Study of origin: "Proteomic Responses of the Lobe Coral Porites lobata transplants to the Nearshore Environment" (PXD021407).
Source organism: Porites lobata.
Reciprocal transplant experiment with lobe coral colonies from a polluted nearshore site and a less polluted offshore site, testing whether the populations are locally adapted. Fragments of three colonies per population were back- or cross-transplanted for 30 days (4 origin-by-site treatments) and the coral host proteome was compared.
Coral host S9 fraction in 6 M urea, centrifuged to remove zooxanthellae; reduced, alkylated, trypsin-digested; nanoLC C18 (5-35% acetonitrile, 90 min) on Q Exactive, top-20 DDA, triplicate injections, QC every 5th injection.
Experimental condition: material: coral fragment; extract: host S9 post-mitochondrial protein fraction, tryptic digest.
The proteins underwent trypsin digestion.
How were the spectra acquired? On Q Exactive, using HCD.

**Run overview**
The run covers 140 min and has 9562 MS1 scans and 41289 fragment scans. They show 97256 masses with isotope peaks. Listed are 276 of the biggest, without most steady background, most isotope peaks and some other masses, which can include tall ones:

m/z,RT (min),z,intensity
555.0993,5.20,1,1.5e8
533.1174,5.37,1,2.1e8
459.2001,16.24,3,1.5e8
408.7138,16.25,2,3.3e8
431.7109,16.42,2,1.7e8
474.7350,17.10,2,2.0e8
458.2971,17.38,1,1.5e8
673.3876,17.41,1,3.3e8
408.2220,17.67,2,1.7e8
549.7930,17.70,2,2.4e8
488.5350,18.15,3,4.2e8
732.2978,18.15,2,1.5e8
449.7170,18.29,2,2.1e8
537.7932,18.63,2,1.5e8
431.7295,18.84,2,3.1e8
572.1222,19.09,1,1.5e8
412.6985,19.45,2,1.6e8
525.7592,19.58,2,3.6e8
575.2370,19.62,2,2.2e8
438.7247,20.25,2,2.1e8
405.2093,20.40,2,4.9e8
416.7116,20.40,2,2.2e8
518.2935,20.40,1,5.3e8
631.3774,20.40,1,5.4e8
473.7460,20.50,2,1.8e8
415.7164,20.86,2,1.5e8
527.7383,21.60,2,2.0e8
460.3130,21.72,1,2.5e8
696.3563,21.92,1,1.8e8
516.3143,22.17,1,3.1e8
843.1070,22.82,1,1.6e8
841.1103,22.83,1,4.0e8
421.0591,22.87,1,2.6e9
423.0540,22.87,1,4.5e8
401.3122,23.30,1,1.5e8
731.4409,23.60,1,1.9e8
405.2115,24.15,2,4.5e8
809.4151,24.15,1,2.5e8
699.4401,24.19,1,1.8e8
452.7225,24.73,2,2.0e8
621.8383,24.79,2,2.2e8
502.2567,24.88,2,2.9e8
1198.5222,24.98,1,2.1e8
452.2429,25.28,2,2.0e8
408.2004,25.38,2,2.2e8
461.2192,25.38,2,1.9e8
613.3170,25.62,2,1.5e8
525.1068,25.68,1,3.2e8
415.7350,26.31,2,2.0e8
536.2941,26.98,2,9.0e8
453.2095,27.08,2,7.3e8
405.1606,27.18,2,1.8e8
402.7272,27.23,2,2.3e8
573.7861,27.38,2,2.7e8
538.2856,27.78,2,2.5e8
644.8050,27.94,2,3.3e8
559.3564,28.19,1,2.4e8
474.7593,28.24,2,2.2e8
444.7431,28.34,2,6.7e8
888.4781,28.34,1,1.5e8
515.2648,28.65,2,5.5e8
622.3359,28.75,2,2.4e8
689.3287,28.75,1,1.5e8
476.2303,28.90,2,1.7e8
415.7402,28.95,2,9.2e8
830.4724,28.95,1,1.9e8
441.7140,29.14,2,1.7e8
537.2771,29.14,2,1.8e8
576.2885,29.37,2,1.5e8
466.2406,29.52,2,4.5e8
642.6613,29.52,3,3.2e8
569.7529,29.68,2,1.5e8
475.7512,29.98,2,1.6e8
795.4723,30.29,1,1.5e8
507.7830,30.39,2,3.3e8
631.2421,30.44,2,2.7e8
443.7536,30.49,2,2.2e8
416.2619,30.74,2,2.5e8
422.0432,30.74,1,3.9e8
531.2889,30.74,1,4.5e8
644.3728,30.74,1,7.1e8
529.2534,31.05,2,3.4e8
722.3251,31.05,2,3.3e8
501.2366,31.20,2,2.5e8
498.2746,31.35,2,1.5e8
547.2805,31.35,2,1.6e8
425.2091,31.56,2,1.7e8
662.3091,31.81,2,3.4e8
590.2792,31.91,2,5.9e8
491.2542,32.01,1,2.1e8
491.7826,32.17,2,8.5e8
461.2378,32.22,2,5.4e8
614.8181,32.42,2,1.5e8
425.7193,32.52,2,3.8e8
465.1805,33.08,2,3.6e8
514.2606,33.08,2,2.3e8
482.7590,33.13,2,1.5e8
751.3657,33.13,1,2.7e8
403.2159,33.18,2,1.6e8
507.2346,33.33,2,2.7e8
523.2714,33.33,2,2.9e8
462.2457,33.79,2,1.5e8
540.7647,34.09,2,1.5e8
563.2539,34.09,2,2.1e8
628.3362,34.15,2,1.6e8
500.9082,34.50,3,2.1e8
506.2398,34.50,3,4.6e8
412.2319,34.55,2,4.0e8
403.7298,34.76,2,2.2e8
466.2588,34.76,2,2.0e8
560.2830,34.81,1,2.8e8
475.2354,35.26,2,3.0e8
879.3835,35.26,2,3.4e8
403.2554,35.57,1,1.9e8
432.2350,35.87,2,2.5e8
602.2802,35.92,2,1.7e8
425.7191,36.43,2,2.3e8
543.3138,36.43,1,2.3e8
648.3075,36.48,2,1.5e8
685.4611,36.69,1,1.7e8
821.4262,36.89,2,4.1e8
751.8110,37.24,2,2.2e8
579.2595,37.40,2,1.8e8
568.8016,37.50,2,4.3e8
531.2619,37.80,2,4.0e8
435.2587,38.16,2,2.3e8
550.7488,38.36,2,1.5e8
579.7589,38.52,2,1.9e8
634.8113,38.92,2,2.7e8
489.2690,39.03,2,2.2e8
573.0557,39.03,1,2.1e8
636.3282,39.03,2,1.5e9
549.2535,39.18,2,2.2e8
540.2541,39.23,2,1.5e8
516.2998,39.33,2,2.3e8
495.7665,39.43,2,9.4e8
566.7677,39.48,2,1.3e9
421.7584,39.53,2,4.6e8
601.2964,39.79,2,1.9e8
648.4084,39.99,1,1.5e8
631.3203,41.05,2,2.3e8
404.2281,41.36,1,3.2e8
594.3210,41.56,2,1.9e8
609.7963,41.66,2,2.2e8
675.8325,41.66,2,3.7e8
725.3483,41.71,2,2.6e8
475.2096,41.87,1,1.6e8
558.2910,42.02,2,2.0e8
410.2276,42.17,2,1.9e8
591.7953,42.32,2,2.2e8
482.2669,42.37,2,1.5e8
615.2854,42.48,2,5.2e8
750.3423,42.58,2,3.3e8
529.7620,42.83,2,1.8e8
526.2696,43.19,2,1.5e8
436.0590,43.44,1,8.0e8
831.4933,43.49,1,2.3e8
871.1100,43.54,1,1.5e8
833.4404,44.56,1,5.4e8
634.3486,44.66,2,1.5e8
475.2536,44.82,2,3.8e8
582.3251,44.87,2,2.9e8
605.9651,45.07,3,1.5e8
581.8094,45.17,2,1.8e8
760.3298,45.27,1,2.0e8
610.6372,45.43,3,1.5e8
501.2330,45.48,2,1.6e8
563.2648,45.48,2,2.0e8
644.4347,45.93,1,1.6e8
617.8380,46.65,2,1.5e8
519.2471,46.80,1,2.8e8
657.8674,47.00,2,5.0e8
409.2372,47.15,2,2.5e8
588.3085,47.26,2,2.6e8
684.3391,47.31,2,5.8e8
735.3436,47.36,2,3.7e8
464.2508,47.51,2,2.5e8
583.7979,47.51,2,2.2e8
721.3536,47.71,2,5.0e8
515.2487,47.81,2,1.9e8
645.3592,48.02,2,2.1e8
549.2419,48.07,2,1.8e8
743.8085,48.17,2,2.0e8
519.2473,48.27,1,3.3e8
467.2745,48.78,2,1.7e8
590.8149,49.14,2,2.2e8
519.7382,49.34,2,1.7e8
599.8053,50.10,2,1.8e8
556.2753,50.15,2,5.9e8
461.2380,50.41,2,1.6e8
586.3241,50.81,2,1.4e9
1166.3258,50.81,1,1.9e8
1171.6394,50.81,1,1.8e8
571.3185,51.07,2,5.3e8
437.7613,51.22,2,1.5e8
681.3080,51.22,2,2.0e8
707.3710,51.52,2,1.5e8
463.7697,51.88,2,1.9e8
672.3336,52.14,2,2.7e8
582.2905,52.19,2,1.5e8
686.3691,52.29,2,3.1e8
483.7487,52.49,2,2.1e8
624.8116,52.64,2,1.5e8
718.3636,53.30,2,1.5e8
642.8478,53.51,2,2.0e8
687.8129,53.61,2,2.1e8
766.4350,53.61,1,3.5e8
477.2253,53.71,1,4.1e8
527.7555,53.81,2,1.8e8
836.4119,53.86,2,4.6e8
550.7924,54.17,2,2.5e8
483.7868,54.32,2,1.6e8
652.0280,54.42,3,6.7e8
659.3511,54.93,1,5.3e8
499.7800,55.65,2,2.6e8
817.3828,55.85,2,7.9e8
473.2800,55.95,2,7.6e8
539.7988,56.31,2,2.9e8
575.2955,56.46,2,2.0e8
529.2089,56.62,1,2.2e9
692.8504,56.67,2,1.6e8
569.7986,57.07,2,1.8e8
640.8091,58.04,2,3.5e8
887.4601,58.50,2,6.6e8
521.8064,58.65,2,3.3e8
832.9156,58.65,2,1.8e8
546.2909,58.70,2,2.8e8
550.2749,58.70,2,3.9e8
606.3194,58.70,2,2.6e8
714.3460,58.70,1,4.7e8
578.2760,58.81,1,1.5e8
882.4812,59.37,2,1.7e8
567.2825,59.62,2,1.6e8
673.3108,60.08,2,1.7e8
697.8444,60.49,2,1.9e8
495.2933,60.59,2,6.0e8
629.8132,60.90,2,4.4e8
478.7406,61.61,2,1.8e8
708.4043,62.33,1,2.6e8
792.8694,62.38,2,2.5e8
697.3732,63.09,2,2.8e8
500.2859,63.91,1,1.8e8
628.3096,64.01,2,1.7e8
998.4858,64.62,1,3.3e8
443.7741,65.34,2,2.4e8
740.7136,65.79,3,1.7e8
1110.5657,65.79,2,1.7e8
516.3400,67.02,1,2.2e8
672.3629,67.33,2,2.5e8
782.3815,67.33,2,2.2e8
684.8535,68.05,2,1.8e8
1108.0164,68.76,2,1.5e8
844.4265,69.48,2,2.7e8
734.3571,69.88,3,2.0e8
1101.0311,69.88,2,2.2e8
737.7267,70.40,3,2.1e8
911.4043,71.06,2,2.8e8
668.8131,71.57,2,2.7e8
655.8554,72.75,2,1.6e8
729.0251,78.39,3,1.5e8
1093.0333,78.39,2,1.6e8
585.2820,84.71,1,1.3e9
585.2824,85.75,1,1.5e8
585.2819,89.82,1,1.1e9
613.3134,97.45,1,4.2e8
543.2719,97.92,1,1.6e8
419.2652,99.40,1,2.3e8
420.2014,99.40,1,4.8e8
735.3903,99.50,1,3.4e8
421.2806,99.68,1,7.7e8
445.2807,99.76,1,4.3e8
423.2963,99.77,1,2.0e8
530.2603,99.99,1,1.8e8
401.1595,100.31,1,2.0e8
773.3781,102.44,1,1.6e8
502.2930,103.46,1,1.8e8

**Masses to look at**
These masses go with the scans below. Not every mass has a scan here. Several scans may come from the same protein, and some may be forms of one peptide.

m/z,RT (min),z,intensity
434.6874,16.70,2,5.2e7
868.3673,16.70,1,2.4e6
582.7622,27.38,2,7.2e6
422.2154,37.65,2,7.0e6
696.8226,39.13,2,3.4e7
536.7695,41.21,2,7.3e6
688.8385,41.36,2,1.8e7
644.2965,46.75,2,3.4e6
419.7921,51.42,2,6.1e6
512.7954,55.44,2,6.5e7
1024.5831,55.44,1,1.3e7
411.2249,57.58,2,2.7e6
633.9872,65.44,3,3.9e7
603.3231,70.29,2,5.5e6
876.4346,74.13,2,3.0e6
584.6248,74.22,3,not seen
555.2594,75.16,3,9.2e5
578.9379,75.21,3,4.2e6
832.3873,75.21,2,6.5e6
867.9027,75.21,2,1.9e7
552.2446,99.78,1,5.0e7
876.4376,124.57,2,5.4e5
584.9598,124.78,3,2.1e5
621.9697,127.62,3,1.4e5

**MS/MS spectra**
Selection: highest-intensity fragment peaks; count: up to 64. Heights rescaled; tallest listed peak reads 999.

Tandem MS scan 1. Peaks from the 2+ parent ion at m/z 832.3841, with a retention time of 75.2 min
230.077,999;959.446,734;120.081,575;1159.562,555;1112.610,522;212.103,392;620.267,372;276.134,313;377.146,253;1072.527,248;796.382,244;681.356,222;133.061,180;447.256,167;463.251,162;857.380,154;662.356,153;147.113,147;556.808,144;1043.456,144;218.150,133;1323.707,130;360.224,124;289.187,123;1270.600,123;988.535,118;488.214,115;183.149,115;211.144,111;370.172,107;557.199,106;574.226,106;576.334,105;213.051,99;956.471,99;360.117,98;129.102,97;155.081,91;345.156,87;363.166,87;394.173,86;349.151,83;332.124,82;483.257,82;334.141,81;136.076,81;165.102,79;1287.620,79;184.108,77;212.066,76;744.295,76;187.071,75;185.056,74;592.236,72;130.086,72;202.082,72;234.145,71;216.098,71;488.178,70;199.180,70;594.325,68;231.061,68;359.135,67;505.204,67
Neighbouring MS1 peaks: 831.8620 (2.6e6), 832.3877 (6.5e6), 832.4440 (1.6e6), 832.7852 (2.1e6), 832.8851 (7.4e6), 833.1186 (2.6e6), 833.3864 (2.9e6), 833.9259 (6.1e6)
Candidate: DNFQSIYDSFSAAAK (0.99)
Source protein: Protein disulfide-isomerase (PLOB_00012322, A0ABN8QYD3)
Peak assignments: 120.081 (immonium F), 129.102 (y1-H2O), 130.086 (y1-NH3), 136.076 (immonium Y), 147.113 (y1), 202.082 (a2), 212.066 (b2-H2O), 213.051 (b2-NH3), 216.098 (int QS), 218.150 (y2), 230.077 (b2), 276.134 (int FQ), 289.187 (y3), 345.156 (int FQS-H2O), 349.151 (a3), 359.135 (b3-H2O), 360.117 (b3-NH3), 360.224 (y4), 363.166 (int FQS), 377.146 (b3), 447.256 (y5), 488.178 (b4-NH3), 505.204 (b4), 574.226 (b5-H2O), 592.236 (b5), 594.325 (y6), 681.356 (y7), 796.382 (y8), 959.446 (y9), 1072.527 (y10), 1159.562 (y11), 1270.600 (y12-NH3), 1287.620 (y12)

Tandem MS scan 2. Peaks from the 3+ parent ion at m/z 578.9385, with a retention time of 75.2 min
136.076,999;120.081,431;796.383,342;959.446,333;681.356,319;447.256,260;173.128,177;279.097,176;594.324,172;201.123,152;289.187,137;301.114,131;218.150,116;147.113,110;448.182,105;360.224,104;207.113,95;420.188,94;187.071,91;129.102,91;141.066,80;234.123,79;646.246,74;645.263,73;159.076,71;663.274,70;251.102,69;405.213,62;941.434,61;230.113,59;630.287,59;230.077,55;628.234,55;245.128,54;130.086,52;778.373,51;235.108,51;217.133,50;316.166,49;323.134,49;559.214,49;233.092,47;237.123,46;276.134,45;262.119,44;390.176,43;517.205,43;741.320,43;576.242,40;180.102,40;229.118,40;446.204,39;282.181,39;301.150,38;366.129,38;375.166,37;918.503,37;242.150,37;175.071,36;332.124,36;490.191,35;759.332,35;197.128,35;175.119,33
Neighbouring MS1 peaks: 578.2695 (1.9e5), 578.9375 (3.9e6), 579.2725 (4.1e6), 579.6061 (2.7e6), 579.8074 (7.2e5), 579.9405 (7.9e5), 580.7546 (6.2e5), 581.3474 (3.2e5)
Against scan 1, this peptide measures about 71.04 Da heavier. The two peak together, so the shorter may have broken off the longer in the ion source. Shared peaks include that scan's y2, y3, y4, y5, y6, y7, y8 and y9. Moved by the same mass: scan 1's b2 to 301.114 (b3 here), b3 to 448.182 (b4 here), b4 to 576.242 (b5 here), b5 to 663.274 (b6 here).
Candidate: ADNFQSIYDSFSAAAK (0.99)
Source protein: Protein disulfide-isomerase (PLOB_00012322, A0ABN8QYD3)
Peak assignments: 120.081 (immonium F), 129.102 (y1-H2O), 130.086 (y1-NH3), 136.076 (immonium Y), 147.113 (y1), 159.076 (a2), 187.071 (b2), 201.123 (y2-NH3), 207.113 (int SF-CO), 218.150 (y2), 230.077 (int DN), 230.113 (int SAA), 234.123 (int NF-CO), 235.108 (int SF), 251.102 (int YD-CO), 262.119 (int NF), 276.134 (int FQ), 279.097 (int YD), 289.187 (y3), 301.114 (b3), 301.150 (int SAAA), 360.224 (y4), 366.129 (int YDS), 390.176 (int NFQ), 420.188 (a4), 447.256 (y5), 448.182 (b4), 559.214 (b5-NH3), 576.242 (b5), 594.324 (y6), 645.263 (b6-H2O), 646.246 (b6-NH3), 663.274 (b6), 681.356 (y7), 759.332 (b7-NH3), 778.373 (y8-H2O), 796.383 (y8), 941.434 (y9-H2O), 959.446 (y9)

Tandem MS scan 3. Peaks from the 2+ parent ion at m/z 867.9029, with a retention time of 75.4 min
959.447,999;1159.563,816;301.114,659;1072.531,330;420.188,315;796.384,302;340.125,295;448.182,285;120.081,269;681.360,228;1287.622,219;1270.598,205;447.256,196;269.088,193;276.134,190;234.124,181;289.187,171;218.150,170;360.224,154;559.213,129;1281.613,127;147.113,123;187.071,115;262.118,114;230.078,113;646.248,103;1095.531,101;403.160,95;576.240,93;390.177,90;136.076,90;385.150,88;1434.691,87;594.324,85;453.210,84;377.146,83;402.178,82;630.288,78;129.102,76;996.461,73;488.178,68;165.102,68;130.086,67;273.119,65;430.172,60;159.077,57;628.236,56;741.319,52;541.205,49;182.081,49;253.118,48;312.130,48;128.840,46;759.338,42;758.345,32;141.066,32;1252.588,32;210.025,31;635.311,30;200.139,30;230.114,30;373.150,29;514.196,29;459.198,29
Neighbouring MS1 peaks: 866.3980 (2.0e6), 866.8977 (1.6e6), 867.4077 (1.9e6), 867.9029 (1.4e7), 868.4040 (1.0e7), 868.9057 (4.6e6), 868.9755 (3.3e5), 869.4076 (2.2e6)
The same neutral mass as scan 2, in a different charge state and at about the same time. Recurring here: scan 2's y2, y3, y4, y5, y6, y7, y8 and y9.
Candidate: ADNFQSIYDSFSAAAK (0.99)
Source protein: Protein disulfide-isomerase (PLOB_00012322, A0ABN8QYD3)
Peak assignments: 120.081 (immonium F), 129.102 (y1-H2O), 130.086 (y1-NH3), 136.076 (immonium Y), 147.113 (y1), 159.077 (a2), 187.071 (b2), 200.139 (y2-H2O), 218.150 (y2), 230.078 (int DN), 230.114 (int SAA), 234.124 (int NF-CO), 262.118 (int NF), 273.119 (a3), 276.134 (int FQ), 289.187 (y3), 301.114 (b3), 360.224 (y4), 377.146 (int DNF), 390.177 (int NFQ), 420.188 (a4), 430.172 (b4-H2O), 447.256 (y5), 448.182 (b4), 559.213 (b5-NH3), 576.240 (b5), 594.324 (y6), 635.311 (y12-H2O^2), 646.248 (b6-NH3), 681.360 (y7), 758.345 (b7-H2O), 759.338 (b7-NH3), 796.384 (y8), 959.447 (y9), 1072.531 (y10), 1159.563 (y11), 1270.598 (y12-NH3), 1287.622 (y12), 1434.691 (y13)

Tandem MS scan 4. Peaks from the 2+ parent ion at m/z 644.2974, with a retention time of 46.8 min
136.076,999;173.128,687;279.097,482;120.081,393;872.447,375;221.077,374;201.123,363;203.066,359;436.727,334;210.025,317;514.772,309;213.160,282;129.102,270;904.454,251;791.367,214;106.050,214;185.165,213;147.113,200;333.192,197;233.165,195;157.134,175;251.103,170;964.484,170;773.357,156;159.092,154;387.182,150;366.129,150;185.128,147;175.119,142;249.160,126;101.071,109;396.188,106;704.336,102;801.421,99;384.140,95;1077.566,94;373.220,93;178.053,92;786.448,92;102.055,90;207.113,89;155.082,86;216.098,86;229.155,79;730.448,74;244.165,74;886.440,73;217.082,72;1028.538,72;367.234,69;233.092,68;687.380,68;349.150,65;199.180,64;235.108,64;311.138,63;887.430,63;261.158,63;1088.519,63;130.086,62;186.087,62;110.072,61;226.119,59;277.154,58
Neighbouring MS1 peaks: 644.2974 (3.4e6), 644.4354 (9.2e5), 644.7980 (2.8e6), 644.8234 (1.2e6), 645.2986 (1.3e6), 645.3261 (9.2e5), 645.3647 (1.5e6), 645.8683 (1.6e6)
Candidate: KADNFQSIYDS (0.99)
Source protein: Protein disulfide-isomerase (PLOB_00012322, A0ABN8QYD3)
Peak assignments: 101.071 (immonium Q), 106.050 (y1), 120.081 (immonium F), 136.076 (immonium Y), 203.066 (y2-H2O), 221.077 (y2), 366.129 (y3-H2O), 384.140 (y3), 387.182 (b7-H2O^2), 396.188 (b7^2), 704.336 (b6), 773.357 (b7-H2O), 791.367 (b7), 886.440 (b8-H2O), 887.430 (b8-NH3), 904.454 (b8)

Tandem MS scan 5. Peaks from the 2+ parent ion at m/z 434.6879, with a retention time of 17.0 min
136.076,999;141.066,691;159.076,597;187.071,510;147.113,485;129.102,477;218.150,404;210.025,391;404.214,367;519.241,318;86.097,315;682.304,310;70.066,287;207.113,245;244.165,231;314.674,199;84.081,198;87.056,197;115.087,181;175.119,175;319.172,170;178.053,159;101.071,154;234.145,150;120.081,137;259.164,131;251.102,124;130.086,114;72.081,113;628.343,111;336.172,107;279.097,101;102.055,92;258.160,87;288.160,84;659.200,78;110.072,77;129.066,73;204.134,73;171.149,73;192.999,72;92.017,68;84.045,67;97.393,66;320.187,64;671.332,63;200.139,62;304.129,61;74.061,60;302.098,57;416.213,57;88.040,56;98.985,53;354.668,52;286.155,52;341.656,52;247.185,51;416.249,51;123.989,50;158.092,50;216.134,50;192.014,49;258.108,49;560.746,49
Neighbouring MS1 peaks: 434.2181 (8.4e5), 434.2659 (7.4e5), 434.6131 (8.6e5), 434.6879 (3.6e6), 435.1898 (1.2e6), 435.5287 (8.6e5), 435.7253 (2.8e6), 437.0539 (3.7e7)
Candidate: ADYDGEAK (0.99)
Source protein: Protein disulfide-isomerase (PLOB_00012322, A0ABN8QYD3)
Peak assignments: 84.045 (immonium E-H2O), 84.081 (immonium K-NH3), 88.040 (immonium D), 102.055 (immonium E), 129.102 (y1-H2O), 130.086 (y1-NH3), 136.076 (immonium Y), 147.113 (y1), 159.076 (a2), 187.071 (b2), 200.139 (y2-H2O), 218.150 (y2), 258.108 (int GEA), 302.098 (int DGE), 341.656 (y6^2), 404.214 (y4), 519.241 (y5), 682.304 (y6)

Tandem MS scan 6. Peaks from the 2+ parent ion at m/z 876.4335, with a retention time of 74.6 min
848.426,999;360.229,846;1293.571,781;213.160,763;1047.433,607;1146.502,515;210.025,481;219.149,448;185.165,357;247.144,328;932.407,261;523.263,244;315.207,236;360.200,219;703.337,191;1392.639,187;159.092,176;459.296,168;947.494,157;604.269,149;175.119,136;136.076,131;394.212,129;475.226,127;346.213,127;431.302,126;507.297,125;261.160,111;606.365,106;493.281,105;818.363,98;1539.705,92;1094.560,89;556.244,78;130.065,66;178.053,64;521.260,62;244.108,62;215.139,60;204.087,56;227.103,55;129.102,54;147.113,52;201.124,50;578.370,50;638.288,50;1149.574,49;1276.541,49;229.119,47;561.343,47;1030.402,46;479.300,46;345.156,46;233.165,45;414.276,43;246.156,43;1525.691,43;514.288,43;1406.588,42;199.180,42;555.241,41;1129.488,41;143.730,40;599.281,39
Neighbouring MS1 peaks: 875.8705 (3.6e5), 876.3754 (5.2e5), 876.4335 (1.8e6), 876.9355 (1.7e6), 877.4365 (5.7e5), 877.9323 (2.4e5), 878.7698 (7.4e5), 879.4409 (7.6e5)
Candidate: VLFVFVDNDVEDNAR (0.99)
Source protein: Protein disulfide-isomerase (PLOB_00012322, A0ABN8QYD3)
Peak assignments: 175.119 (y1), 185.165 (a2), 201.124 (int VE-CO), 213.160 (b2), 219.149 (int FV-CO), 229.119 (int VE), 233.165 (int LF-CO), 246.156 (y2), 247.144 (int FV), 261.160 (int LF), 346.213 (int VFV), 360.200 (y3), 360.229 (b3), 394.212 (int FVF), 431.302 (a4), 459.296 (b4), 475.226 (y4), 493.281 (int FVFV), 507.297 (int LFVF), 578.370 (a5), 604.269 (y5), 606.365 (b5), 638.288 (y11-H2O^2), 703.337 (y6), 818.363 (y7), 932.407 (y8), 1030.402 (y9-NH3), 1047.433 (y9), 1146.502 (y10), 1276.541 (y11-NH3), 1293.571 (y11), 1392.639 (y12), 1539.705 (y13)

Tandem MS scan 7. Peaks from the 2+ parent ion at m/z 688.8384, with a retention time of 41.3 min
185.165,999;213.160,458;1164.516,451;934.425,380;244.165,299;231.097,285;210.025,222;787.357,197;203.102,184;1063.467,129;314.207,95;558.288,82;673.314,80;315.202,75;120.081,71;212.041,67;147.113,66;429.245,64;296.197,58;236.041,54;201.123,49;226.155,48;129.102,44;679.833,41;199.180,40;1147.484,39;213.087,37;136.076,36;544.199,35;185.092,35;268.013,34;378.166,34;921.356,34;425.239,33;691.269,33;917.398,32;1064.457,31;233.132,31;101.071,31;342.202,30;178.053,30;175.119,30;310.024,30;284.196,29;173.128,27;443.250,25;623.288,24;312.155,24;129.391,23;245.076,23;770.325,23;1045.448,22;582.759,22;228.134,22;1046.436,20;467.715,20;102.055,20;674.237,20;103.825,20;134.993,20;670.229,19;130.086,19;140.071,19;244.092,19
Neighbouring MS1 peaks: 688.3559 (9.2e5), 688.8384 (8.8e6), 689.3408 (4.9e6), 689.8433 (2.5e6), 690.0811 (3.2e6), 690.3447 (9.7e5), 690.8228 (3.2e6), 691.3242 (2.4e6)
Candidate: LVTEFNDENAPK (0.99)
Source protein: Protein disulfide-isomerase (PLOB_00012322, A0ABN8QYD3)
Peak assignments: 102.055 (immonium E), 120.081 (immonium F), 129.102 (y1-H2O), 130.086 (y1-NH3), 147.113 (y1), 173.128 (int VT-CO), 185.165 (a2), 201.123 (int VT), 203.102 (int TE-CO), 213.087 (int TE-H2O), 213.160 (b2), 226.155 (y2-H2O), 231.097 (int TE), 244.092 (int EN), 244.165 (y2), 245.076 (int DE), 296.197 (b3-H2O), 314.207 (b3), 315.202 (y3), 378.166 (int TEF), 425.239 (b4-H2O), 429.245 (y4), 443.250 (b4), 467.715 (y8^2), 558.288 (y5), 582.759 (y10^2), 623.288 (y11-H2O^2), 673.314 (y6), 679.833 (parent-H2O^2), 770.325 (y7-NH3), 787.357 (y7), 917.398 (y8-NH3), 934.425 (y8), 1045.448 (b9-NH3), 1046.436 (y9-NH3), 1063.467 (y9), 1147.484 (y10-NH3), 1164.516 (y10)

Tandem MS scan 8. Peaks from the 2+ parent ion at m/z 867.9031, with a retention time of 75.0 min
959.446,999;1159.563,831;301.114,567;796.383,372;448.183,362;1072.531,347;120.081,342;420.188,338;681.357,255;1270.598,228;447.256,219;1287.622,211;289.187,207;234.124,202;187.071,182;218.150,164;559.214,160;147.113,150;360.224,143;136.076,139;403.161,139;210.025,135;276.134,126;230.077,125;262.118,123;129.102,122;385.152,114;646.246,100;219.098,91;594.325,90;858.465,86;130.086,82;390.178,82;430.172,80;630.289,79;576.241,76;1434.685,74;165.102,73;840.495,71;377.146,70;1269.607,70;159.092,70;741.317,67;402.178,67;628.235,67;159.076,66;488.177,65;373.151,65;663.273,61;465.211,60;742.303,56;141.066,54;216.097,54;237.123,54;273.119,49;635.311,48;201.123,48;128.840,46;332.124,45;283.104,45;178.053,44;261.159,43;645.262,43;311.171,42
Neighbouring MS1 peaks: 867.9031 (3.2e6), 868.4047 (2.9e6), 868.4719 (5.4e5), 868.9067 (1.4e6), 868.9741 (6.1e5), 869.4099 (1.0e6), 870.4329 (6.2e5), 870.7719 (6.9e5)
The same precursor as scan 3 and at about the same time. The peaks in common include scan 3's y6, y7, y8, y9, y10, y11, y12 and y13.
Candidate: ADNFQSIYDSFSAAAK (0.99)
Source protein: Protein disulfide-isomerase (PLOB_00012322, A0ABN8QYD3)
Peak assignments: 120.081 (immonium F), 129.102 (y1-H2O), 130.086 (y1-NH3), 136.076 (immonium Y), 147.113 (y1), 159.076 (a2), 187.071 (b2), 201.123 (y2-NH3), 216.097 (int QS), 218.150 (y2), 230.077 (int DN), 234.124 (int NF-CO), 262.118 (int NF), 273.119 (a3), 276.134 (int FQ), 283.104 (b3-H2O), 289.187 (y3), 301.114 (b3), 360.224 (y4), 377.146 (int DNF), 390.178 (y8-NH3^2), 420.188 (a4), 430.172 (b4-H2O), 447.256 (y5), 448.183 (b4), 559.214 (b5-NH3), 576.241 (b5), 594.325 (y6), 635.311 (y12-H2O^2), 645.262 (b6-H2O), 646.246 (b6-NH3), 663.273 (b6), 681.357 (y7), 796.383 (y8), 959.446 (y9), 1072.531 (y10), 1159.563 (y11), 1269.607 (y12-H2O), 1270.598 (y12-NH3), 1287.622 (y12), 1434.685 (y13)

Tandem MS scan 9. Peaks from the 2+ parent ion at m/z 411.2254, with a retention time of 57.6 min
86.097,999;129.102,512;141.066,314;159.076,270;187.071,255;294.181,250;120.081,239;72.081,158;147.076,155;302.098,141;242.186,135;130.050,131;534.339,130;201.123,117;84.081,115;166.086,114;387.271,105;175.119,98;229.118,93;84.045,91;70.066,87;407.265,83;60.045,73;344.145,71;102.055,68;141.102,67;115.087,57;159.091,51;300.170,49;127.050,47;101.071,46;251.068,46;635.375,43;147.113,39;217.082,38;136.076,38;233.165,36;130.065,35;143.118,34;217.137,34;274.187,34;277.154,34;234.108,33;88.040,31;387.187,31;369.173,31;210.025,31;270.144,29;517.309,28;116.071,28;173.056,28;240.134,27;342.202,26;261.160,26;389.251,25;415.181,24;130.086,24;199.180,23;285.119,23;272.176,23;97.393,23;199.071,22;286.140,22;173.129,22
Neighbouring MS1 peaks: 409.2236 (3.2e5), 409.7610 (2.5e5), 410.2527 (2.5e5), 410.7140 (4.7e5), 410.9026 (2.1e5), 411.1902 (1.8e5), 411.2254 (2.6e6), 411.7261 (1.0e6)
Candidate: ADDIIKF (0.95)
Source protein: Protein disulfide-isomerase (PLOB_00012322, A0ABN8QYD3)
Peak assignments: 84.081 (immonium K-NH3), 86.097 (immonium L/I), 88.040 (immonium D), 120.081 (immonium F), 159.076 (a2), 166.086 (y1), 187.071 (b2), 201.123 (int DI-CO), 229.118 (int DI), 242.186 (int IK), 277.154 (y2-NH3), 294.181 (y2), 302.098 (b3), 342.202 (int DII), 344.145 (int DDI), 387.187 (a4), 407.265 (y3), 415.181 (b4), 635.375 (y5)

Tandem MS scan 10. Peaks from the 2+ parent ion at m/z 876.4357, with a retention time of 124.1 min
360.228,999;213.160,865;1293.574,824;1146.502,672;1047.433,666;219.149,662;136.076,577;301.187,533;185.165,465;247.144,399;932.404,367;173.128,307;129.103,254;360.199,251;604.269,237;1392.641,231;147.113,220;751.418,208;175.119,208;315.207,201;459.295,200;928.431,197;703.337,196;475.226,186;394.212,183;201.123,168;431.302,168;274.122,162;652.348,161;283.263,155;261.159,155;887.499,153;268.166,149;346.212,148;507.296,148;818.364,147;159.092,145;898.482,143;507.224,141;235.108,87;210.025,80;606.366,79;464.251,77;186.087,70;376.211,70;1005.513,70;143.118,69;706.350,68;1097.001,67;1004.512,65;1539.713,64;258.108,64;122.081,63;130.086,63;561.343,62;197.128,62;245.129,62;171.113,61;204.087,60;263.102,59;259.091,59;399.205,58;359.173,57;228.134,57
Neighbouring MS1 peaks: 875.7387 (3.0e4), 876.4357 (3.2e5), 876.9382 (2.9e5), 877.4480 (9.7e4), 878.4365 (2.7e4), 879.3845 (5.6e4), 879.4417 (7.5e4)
Same precursor as scan 6, but 49 min later. Shared peaks include that scan's y5, y6, y7, y8, y9, y10, y11 and y13.
Candidate: VLFVFVDNDVEDNAR (0.99)
Source protein: Protein disulfide-isomerase (PLOB_00012322, A0ABN8QYD3)
Peak assignments: 175.119 (y1), 185.165 (a2), 186.087 (int NA), 213.160 (b2), 219.149 (int FV-CO), 247.144 (int FV), 261.159 (int LF), 346.212 (int VFV), 360.199 (y3), 360.228 (b3), 394.212 (int FVF), 431.302 (a4), 459.295 (b4), 475.226 (y4), 507.296 (int LFVF), 604.269 (y5), 606.366 (b5), 703.337 (y6), 818.364 (y7), 932.404 (y8), 1047.433 (y9), 1146.502 (y10), 1293.574 (y11), 1539.713 (y13)

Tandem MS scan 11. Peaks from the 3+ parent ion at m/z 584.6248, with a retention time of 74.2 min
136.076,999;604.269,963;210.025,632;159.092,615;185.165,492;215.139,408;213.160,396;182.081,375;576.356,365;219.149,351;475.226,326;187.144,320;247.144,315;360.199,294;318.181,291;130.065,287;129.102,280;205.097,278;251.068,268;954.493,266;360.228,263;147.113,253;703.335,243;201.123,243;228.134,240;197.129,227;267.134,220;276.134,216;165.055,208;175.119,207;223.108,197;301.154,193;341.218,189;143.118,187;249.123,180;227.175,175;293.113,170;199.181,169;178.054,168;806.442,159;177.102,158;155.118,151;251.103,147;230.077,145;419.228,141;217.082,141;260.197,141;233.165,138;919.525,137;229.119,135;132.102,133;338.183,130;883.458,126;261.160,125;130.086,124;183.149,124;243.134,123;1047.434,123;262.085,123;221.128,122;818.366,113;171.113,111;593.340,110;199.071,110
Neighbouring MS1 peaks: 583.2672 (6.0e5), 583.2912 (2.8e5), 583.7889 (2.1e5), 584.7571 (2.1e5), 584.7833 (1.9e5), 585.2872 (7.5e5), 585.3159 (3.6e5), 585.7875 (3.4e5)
Same neutral mass as scan 6, at another charge and at about the same time. The peaks in common include that scan's b3, y1, y3, y4, y5, y6, y7 and y9.
Candidate: VLFVFVDNDVEDNAR (0.99)
Source protein: Protein disulfide-isomerase (PLOB_00012322, A0ABN8QYD3)
Peak assignments: 175.119 (y1), 185.165 (a2), 213.160 (b2), 360.199 (y3), 360.228 (b3), 475.226 (y4), 604.269 (y5), 703.335 (y6), 818.366 (y7), 1047.434 (y9)

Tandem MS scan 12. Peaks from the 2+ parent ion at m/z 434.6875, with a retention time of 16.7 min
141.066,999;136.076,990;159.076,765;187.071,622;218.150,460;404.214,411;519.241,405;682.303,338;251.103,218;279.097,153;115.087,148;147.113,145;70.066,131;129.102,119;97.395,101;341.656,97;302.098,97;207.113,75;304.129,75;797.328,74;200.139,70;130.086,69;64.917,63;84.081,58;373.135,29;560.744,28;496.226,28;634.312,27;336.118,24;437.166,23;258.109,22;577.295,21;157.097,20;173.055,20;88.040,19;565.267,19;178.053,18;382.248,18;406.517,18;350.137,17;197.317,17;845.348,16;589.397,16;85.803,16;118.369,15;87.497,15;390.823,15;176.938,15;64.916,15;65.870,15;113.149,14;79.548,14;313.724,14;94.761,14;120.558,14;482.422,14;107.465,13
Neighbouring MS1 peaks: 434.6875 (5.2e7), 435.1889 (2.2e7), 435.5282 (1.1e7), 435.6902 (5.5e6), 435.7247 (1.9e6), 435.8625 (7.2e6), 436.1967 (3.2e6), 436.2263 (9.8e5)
Same precursor as scan 5 and at about the same time. Recurring here: that scan's b2, y1, y2, y4, y5, y6 and y6^2.
Candidate: ADYDGEAK (0.99)
Source protein: Protein disulfide-isomerase (PLOB_00012322, A0ABN8QYD3)
Peak assignments: 84.081 (immonium K-NH3), 88.040 (immonium D), 129.102 (y1-H2O), 130.086 (y1-NH3), 136.076 (immonium Y), 147.113 (y1), 159.076 (a2), 173.055 (int DG), 187.071 (b2), 200.139 (y2-H2O), 218.150 (y2), 251.103 (int DY-CO), 258.109 (int GEA), 279.097 (int DY), 302.098 (int DGE), 336.118 (int YDG), 341.656 (y6^2), 350.137 (b3), 373.135 (int DGEA), 404.214 (y4), 519.241 (y5), 682.303 (y6), 797.328 (y7)

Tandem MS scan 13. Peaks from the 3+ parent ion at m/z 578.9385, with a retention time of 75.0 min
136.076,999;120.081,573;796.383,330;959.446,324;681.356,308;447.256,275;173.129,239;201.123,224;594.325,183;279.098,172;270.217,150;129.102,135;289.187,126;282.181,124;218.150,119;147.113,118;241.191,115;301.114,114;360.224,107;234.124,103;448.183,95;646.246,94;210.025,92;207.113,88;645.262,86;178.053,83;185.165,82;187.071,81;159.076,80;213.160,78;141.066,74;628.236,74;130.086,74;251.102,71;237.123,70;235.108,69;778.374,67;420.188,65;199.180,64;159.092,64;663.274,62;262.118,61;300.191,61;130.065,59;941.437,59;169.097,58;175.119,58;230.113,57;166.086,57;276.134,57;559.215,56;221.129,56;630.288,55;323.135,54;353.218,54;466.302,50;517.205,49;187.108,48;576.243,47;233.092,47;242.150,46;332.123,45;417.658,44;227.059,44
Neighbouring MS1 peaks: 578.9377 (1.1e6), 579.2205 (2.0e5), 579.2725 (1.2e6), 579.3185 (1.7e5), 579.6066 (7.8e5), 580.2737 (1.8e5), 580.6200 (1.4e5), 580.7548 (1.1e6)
Same precursor as scan 2 and at about the same time. Recurring here: scan 2's y2, y3, y4, y5, y6, y7, y8 and y9.
Candidate: ADNFQSIYDSFSAAAK (0.99)
Source protein: Protein disulfide-isomerase (PLOB_00012322, A0ABN8QYD3)
Peak assignments: 120.081 (immonium F), 129.102 (y1-H2O), 130.086 (y1-NH3), 136.076 (immonium Y), 147.113 (y1), 159.076 (a2), 187.071 (b2), 201.123 (y2-NH3), 207.113 (int SF-CO), 218.150 (y2), 230.113 (int SAA), 234.124 (int NF-CO), 235.108 (int SF), 251.102 (int YD-CO), 262.118 (int NF), 276.134 (int FQ), 279.098 (int YD), 289.187 (y3), 301.114 (b3), 360.224 (y4), 420.188 (a4), 447.256 (y5), 448.183 (b4), 559.215 (b5-NH3), 576.243 (b5), 594.325 (y6), 645.262 (b6-H2O), 646.246 (b6-NH3), 663.274 (b6), 681.356 (y7), 778.374 (y8-H2O), 796.383 (y8), 941.437 (y9-H2O), 959.446 (y9)

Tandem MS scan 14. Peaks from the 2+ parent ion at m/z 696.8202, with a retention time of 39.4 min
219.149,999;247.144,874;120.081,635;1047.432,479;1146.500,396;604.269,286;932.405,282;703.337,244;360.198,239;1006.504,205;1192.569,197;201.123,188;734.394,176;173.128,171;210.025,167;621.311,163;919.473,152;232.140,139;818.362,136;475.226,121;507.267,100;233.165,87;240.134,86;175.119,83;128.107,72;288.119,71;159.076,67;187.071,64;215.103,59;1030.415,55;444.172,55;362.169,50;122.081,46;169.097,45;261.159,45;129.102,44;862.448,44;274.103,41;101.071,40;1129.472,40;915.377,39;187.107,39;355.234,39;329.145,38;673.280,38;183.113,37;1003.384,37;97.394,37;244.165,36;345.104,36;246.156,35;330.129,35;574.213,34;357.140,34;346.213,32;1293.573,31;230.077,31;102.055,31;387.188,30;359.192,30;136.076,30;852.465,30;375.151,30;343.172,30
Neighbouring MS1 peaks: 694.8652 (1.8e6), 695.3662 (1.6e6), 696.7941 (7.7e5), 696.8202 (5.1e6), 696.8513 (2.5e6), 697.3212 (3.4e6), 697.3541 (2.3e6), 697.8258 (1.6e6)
Compared with scan 6, the neutral mass is about 359.23 Da lighter. Recurring here: scan 6's y4, y5, y6, y7, y8, y9, y10 and y11. Shifted by that mass: that scan's b5 to 247.144 (b2 here).
Candidate: VFVDNDVEDNAR (0.99)
Source protein: Protein disulfide-isomerase (PLOB_00012322, A0ABN8QYD3)
Peak assignments: 102.055 (immonium E), 120.081 (immonium F), 175.119 (y1), 187.107 (int VD-CO), 215.103 (int VD), 219.149 (a2), 230.077 (int DN), 246.156 (y2), 247.144 (b2), 329.145 (int VDN), 343.172 (y3-NH3), 345.104 (int DND), 346.213 (b3), 360.198 (y3), 362.169 (int FVD), 444.172 (int VDND), 475.226 (y4), 604.269 (y5), 673.280 (b6-NH3), 703.337 (y6), 818.362 (y7), 915.377 (y8-NH3), 932.405 (y8), 1030.415 (y9-NH3), 1047.432 (y9), 1129.472 (b10-H2O), 1146.500 (y10), 1293.573 (y11)

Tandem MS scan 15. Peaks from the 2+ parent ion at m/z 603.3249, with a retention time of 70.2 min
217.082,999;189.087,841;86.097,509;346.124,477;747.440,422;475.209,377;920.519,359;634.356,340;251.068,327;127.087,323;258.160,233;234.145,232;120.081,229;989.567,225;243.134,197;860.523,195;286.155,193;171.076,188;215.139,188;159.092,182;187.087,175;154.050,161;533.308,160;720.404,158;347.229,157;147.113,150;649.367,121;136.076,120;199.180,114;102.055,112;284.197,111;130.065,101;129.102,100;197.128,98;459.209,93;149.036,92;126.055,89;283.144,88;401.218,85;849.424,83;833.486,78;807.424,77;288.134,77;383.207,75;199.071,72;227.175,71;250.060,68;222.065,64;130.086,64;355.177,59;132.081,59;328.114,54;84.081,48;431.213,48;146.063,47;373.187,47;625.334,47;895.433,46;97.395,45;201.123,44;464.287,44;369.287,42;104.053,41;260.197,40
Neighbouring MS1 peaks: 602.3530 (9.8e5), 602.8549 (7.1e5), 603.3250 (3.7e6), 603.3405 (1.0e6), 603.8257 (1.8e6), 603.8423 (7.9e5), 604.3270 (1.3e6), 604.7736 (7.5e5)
Candidate: SEEIITWLSK (0.99)
Source protein: Protein disulfide-isomerase (PLOB_00012322, A0ABN8QYD3)
Peak assignments: 84.081 (immonium K-NH3), 86.097 (immonium L/I), 102.055 (immonium E), 129.102 (y1-H2O), 130.086 (y1-NH3), 147.113 (y1), 159.092 (immonium W), 189.087 (a2), 197.128 (int IT-H2O), 199.071 (b2-H2O), 199.180 (int II-CO), 201.123 (int LS), 215.139 (int IT), 217.082 (b2), 227.175 (int II), 234.145 (y2), 243.134 (int EI), 288.134 (int TW), 328.114 (b3-H2O), 346.124 (b3), 347.229 (y3), 383.207 (int ITW-H2O), 401.218 (int ITW), 431.213 (a4), 459.209 (b4), 533.308 (y4), 634.356 (y5), 747.440 (y6), 860.523 (y7), 989.567 (y8)

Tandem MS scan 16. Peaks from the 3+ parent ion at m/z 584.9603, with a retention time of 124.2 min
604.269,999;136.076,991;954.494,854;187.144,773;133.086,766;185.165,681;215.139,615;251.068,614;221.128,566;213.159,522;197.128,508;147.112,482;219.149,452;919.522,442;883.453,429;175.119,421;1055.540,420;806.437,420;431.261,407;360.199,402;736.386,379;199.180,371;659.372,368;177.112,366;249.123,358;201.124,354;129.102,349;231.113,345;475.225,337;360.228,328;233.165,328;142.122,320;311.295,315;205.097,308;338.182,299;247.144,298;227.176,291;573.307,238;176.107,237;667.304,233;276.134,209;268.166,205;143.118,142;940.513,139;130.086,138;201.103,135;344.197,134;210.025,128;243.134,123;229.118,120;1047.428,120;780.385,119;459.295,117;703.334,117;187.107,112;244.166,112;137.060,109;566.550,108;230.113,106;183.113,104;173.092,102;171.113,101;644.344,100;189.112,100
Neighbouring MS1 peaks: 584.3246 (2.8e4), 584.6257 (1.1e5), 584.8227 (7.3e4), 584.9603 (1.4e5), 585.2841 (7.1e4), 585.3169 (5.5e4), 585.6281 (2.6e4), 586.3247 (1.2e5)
Candidate: VLFVFVDNDVEDNAR selected as M+1 (0.99)
Source protein: Protein disulfide-isomerase (PLOB_00012322, A0ABN8QYD3)
Peak assignments: 175.119 (y1), 185.165 (a2), 213.159 (b2), 360.199 (y3), 360.228 (b3), 459.295 (b4), 475.225 (y4), 604.269 (y5), 703.334 (y6), 1047.428 (y9)

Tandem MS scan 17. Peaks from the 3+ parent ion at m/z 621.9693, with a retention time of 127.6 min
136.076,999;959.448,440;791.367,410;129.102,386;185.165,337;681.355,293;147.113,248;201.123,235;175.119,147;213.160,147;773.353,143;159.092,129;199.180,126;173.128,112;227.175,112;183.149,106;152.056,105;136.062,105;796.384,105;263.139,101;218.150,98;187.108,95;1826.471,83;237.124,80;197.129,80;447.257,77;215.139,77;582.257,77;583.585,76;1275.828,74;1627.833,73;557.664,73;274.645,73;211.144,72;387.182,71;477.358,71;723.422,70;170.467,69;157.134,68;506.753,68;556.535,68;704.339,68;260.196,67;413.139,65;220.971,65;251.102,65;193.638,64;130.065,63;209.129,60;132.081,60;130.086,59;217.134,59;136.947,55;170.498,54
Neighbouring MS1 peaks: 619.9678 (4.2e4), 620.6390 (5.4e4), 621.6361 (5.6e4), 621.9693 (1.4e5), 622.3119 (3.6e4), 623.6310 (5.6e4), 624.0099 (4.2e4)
Candidate: KADNFQSIYDSFSAAAK selected as M+1 (0.99)
Source protein: Protein disulfide-isomerase (PLOB_00012322, A0ABN8QYD3)
Peak assignments: 129.102 (y1-H2O), 130.086 (y1-NH3), 136.076 (immonium Y), 147.113 (y1), 201.123 (y2-NH3), 218.150 (y2), 387.182 (b7-H2O^2), 447.257 (y5), 681.355 (y7), 704.339 (b6), 773.353 (b7-H2O), 791.367 (b7), 796.384 (y8), 959.448 (y9)

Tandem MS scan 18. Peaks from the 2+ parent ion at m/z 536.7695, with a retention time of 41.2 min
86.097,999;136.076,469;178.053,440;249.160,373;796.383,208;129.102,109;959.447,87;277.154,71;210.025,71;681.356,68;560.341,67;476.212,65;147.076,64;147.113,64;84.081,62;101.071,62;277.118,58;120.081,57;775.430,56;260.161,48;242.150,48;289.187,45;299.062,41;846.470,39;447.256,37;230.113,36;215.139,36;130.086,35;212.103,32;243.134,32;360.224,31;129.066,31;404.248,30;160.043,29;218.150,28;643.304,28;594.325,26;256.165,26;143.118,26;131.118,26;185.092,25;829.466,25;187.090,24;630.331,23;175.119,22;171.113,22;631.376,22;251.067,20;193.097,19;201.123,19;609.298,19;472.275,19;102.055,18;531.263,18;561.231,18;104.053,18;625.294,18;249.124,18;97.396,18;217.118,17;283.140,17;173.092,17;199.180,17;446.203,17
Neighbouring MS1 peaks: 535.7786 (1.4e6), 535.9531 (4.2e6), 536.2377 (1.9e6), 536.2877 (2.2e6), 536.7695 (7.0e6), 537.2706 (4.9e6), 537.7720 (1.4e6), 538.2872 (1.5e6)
Against scan 1, this peptide measures about 591.23 Da lighter. The peaks in common include scan 1's y2, y3, y4, y5, y6, y7, y8 and y9.
Candidate: IYDSFSAAAK (0.99)
Source protein: Protein disulfide-isomerase (PLOB_00012322, A0ABN8QYD3)
Peak assignments: 84.081 (immonium K-NH3), 86.097 (immonium L/I), 120.081 (immonium F), 129.102 (y1-H2O), 130.086 (y1-NH3), 136.076 (immonium Y), 147.113 (y1), 201.123 (y2-NH3), 212.103 (int SAA-H2O), 218.150 (y2), 230.113 (int SAA), 249.160 (a2), 277.154 (b2), 289.187 (y3), 360.224 (y4), 447.256 (y5), 594.325 (y6), 681.356 (y7), 796.383 (y8), 959.447 (y9)

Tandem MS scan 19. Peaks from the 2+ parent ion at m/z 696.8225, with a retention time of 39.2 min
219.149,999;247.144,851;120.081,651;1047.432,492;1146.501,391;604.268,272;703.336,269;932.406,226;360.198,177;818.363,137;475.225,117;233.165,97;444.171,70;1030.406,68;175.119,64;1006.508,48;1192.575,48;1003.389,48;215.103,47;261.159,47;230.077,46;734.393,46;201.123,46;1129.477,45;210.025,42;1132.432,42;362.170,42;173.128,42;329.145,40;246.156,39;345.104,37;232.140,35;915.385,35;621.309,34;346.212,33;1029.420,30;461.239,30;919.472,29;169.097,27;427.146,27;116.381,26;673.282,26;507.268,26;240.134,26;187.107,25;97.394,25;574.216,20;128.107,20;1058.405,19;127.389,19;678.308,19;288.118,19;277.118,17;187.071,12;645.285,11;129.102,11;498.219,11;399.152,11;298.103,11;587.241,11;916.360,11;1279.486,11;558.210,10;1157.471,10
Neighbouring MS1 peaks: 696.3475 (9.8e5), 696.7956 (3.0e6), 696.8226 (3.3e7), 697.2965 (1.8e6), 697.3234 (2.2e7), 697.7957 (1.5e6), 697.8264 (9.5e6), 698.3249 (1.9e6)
Same precursor as scan 14 and at about the same time. Recurring here: scan 14's y3, y4, y5, y6, y7, y8, y9 and y10.
Candidate: VFVDNDVEDNAR (0.99)
Source protein: Protein disulfide-isomerase (PLOB_00012322, A0ABN8QYD3)
Peak assignments: 120.081 (immonium F), 175.119 (y1), 187.107 (int VD-CO), 215.103 (int VD), 219.149 (a2), 230.077 (int DN), 246.156 (y2), 247.144 (b2), 329.145 (int VDN), 345.104 (int DND), 346.212 (b3), 360.198 (y3), 362.170 (int FVD), 444.171 (int VDND), 461.239 (b4), 475.225 (y4), 587.241 (y5-NH3), 604.268 (y5), 673.282 (b6-NH3), 703.336 (y6), 818.363 (y7), 915.385 (y8-NH3), 932.406 (y8), 1029.420 (y9-H2O), 1030.406 (y9-NH3), 1047.432 (y9), 1129.477 (b10-H2O), 1146.501 (y10)

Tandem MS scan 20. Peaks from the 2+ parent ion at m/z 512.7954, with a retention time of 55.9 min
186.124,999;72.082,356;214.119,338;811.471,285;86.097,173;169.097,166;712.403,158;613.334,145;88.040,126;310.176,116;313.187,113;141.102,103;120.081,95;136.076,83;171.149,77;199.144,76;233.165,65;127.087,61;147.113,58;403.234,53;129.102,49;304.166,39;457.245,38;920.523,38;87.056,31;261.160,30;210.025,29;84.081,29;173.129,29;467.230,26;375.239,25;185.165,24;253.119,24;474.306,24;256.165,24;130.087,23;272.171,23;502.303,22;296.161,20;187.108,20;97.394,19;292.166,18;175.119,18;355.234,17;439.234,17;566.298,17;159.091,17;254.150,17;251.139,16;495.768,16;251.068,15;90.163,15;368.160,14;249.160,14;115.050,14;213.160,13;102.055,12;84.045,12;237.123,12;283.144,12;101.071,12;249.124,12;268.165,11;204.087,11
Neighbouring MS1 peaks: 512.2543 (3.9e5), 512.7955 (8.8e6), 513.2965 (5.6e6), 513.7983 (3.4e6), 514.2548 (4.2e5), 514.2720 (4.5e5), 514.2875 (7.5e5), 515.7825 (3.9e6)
Candidate: NVVVVGFYK (0.99)
Source protein: Protein disulfide-isomerase (PLOB_00012322, A0ABN8QYD3)
Peak assignments: 72.082 (immonium V), 84.081 (immonium K-NH3), 87.056 (a1), 120.081 (immonium F), 129.102 (y1-H2O), 130.087 (y1-NH3), 136.076 (immonium Y), 147.113 (y1), 171.149 (int VV-CO), 186.124 (a2), 199.144 (int VV), 214.119 (b2), 249.124 (y4-NH3^2), 256.165 (int VVG), 292.166 (y2-H2O), 296.161 (b3-NH3), 304.166 (int VGF), 310.176 (y2), 313.187 (b3), 355.234 (int VVVG), 368.160 (int GFY), 403.234 (int VVGF), 439.234 (y3-H2O), 457.245 (y3), 467.230 (int VGFY), 613.334 (y5), 712.403 (y6), 811.471 (y7)

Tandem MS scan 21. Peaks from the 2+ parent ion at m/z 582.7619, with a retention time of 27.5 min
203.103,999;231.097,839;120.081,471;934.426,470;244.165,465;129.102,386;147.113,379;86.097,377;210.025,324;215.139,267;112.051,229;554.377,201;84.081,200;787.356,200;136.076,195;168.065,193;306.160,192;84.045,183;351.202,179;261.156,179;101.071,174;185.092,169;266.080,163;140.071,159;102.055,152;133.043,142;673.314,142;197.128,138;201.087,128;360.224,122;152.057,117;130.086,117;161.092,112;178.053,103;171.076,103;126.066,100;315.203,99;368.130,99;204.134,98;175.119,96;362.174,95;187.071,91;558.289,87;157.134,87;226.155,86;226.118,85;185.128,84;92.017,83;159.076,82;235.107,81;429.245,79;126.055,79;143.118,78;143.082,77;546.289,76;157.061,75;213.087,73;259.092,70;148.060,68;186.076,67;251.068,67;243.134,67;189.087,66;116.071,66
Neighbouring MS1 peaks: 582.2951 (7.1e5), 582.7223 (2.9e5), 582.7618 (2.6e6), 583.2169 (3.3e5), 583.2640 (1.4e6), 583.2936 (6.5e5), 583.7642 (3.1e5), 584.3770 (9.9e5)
Against scan 7, this peptide measures about 212.15 Da lighter. Shared peaks include scan 7's y1, y2, y3, y4, y5, y6, y7 and y8. Shifted by that mass: that scan's b4 to 231.097 (b2 here).
Candidate: TEFNDENAPK (0.99)
Source protein: Protein disulfide-isomerase (PLOB_00012322, A0ABN8QYD3)
Peak assignments: 84.045 (immonium E-H2O), 84.081 (immonium K-NH3), 102.055 (immonium E), 120.081 (immonium F), 129.102 (y1-H2O), 130.086 (y1-NH3), 147.113 (y1), 203.103 (a2), 213.087 (b2-H2O), 226.155 (y2-H2O), 231.097 (b2), 244.165 (y2), 315.203 (y3), 429.245 (y4), 558.289 (y5), 673.314 (y6), 787.356 (y7), 934.426 (y8)

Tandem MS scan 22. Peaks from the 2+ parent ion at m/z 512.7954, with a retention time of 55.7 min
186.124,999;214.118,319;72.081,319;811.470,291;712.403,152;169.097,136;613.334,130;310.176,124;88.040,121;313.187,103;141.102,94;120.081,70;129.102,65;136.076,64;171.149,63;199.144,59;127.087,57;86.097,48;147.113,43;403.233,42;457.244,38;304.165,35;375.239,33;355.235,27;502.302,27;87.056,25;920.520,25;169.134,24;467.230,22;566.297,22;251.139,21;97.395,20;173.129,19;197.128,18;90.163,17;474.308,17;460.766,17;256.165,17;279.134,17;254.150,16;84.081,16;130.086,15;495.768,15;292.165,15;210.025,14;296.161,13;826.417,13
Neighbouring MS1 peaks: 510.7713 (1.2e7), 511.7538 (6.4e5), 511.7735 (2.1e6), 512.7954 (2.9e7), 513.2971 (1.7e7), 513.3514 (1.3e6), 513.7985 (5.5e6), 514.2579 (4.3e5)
The same precursor as scan 20 and at about the same time. Recurring here: that scan's b2, b3, y1, y2, y3, y5, y6 and y7.
Candidate: NVVVVGFYK (0.99)
Source protein: Protein disulfide-isomerase (PLOB_00012322, A0ABN8QYD3)
Peak assignments: 72.081 (immonium V), 84.081 (immonium K-NH3), 87.056 (a1), 120.081 (immonium F), 129.102 (y1-H2O), 130.086 (y1-NH3), 136.076 (immonium Y), 147.113 (y1), 171.149 (int VV-CO), 186.124 (a2), 199.144 (int VV), 214.118 (b2), 256.165 (int VVG), 292.165 (y2-H2O), 296.161 (b3-NH3), 304.165 (int VGF), 310.176 (y2), 313.187 (b3), 355.235 (int VVVG), 403.233 (int VVGF), 457.244 (y3), 467.230 (int VGFY), 613.334 (y5), 712.403 (y6), 811.470 (y7)

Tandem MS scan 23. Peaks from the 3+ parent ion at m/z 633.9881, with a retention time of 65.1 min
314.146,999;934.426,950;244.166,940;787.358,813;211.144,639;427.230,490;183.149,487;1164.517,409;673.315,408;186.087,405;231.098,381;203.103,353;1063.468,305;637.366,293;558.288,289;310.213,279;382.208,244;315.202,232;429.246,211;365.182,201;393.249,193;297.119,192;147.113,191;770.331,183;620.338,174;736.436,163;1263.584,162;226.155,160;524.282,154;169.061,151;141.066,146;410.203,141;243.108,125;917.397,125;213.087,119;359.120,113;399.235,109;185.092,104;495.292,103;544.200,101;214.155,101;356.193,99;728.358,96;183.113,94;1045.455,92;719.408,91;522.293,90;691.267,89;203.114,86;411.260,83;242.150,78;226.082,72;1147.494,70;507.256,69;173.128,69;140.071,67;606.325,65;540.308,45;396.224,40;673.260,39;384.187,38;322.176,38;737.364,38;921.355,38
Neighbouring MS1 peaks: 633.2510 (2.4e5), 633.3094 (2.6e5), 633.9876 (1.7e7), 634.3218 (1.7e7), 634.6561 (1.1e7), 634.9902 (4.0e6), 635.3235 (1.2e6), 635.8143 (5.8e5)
Relative to scan 7, this peptide measures about 523.28 Da heavier. Recurring here: scan 7's y3, y4, y5, y6, y7, y8, y9 and y10. Moved by the same mass: scan 7's b2 to 736.436 (b7 here).
Candidate: ANQLPLVTEFNDENAPK (0.99)
Source protein: Protein disulfide-isomerase (PLOB_00012322, A0ABN8QYD3)
Peak assignments: 147.113 (y1), 169.061 (b2-NH3), 183.149 (int LP-CO), 186.087 (b2), 203.103 (int TE-CO), 211.144 (int LP), 213.087 (int TE-H2O), 214.155 (int QL-CO), 226.155 (y2-H2O), 231.098 (int TE), 242.150 (int QL), 243.108 (int NQ), 244.166 (y2), 297.119 (b3-NH3), 310.213 (int PLV), 314.146 (b3), 315.202 (y3), 356.193 (int NQL), 359.120 (int NDE), 399.235 (a4), 410.203 (b4-NH3), 411.260 (int PLVT), 427.230 (b4), 429.246 (y4), 507.256 (b5-NH3), 524.282 (b5), 558.288 (y5), 620.338 (b6-NH3), 637.366 (b6), 673.315 (y6), 719.408 (b7-NH3), 728.358 (y13-H2O^2), 736.436 (b7), 737.364 (y13^2), 770.331 (y7-NH3), 787.358 (y7), 917.397 (y8-NH3), 934.426 (y8), 1045.455 (y9-H2O), 1063.468 (y9), 1147.494 (y10-NH3), 1164.517 (y10), 1263.584 (y11)

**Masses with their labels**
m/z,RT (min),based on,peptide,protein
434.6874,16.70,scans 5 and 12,ADYDGEAK,Protein disulfide-isomerase (A0ABN8QYD3)
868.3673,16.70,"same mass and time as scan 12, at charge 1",ADYDGEAK,Protein disulfide-isomerase (A0ABN8QYD3)
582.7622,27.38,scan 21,TEFNDENAPK,Protein disulfide-isomerase (A0ABN8QYD3)
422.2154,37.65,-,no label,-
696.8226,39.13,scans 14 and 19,VFVDNDVEDNAR,Protein disulfide-isomerase (A0ABN8QYD3)
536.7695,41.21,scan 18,IYDSFSAAAK,Protein disulfide-isomerase (A0ABN8QYD3)
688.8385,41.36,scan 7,LVTEFNDENAPK,Protein disulfide-isomerase (A0ABN8QYD3)
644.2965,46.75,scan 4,KADNFQSIYDS,Protein disulfide-isomerase (A0ABN8QYD3)
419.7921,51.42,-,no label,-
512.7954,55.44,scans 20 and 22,NVVVVGFYK,Protein disulfide-isomerase (A0ABN8QYD3)
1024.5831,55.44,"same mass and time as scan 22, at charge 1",NVVVVGFYK,Protein disulfide-isomerase (A0ABN8QYD3)
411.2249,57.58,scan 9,ADDIIKF,Protein disulfide-isomerase (A0ABN8QYD3)
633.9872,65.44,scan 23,ANQLPLVTEFNDENAPK,Protein disulfide-isomerase (A0ABN8QYD3)
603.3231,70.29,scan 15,SEEIITWLSK,Protein disulfide-isomerase (A0ABN8QYD3)
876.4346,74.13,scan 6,VLFVFVDNDVEDNAR,Protein disulfide-isomerase (A0ABN8QYD3)
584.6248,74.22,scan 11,VLFVFVDNDVEDNAR,Protein disulfide-isomerase (A0ABN8QYD3)
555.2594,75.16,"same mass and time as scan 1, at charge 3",DNFQSIYDSFSAAAK,Protein disulfide-isomerase (A0ABN8QYD3)
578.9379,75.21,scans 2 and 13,ADNFQSIYDSFSAAAK,Protein disulfide-isomerase (A0ABN8QYD3)
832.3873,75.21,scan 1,DNFQSIYDSFSAAAK,Protein disulfide-isomerase (A0ABN8QYD3)
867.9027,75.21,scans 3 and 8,ADNFQSIYDSFSAAAK,Protein disulfide-isomerase (A0ABN8QYD3)
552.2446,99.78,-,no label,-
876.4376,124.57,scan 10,VLFVFVDNDVEDNAR,Protein disulfide-isomerase (A0ABN8QYD3)
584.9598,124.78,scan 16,VLFVFVDNDVEDNAR selected as M+1,Protein disulfide-isomerase (A0ABN8QYD3)
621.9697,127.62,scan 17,KADNFQSIYDSFSAAAK selected as M+1,Protein disulfide-isomerase (A0ABN8QYD3)

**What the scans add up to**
- Scans 1, 2, 3, 4, 5, 6, 7, 8, 9, 10, 11, 12, 13, 14, 15, 16, 17, 18, 19, 20, 21, 22 and 23: 14 peptides of Protein disulfide-isomerase (PLOB_00012322, A0ABN8QYD3). These scans cover residues 123-132, 155-163, 215-229, 232-248, 265-281 and 287-301 of its 524 residues.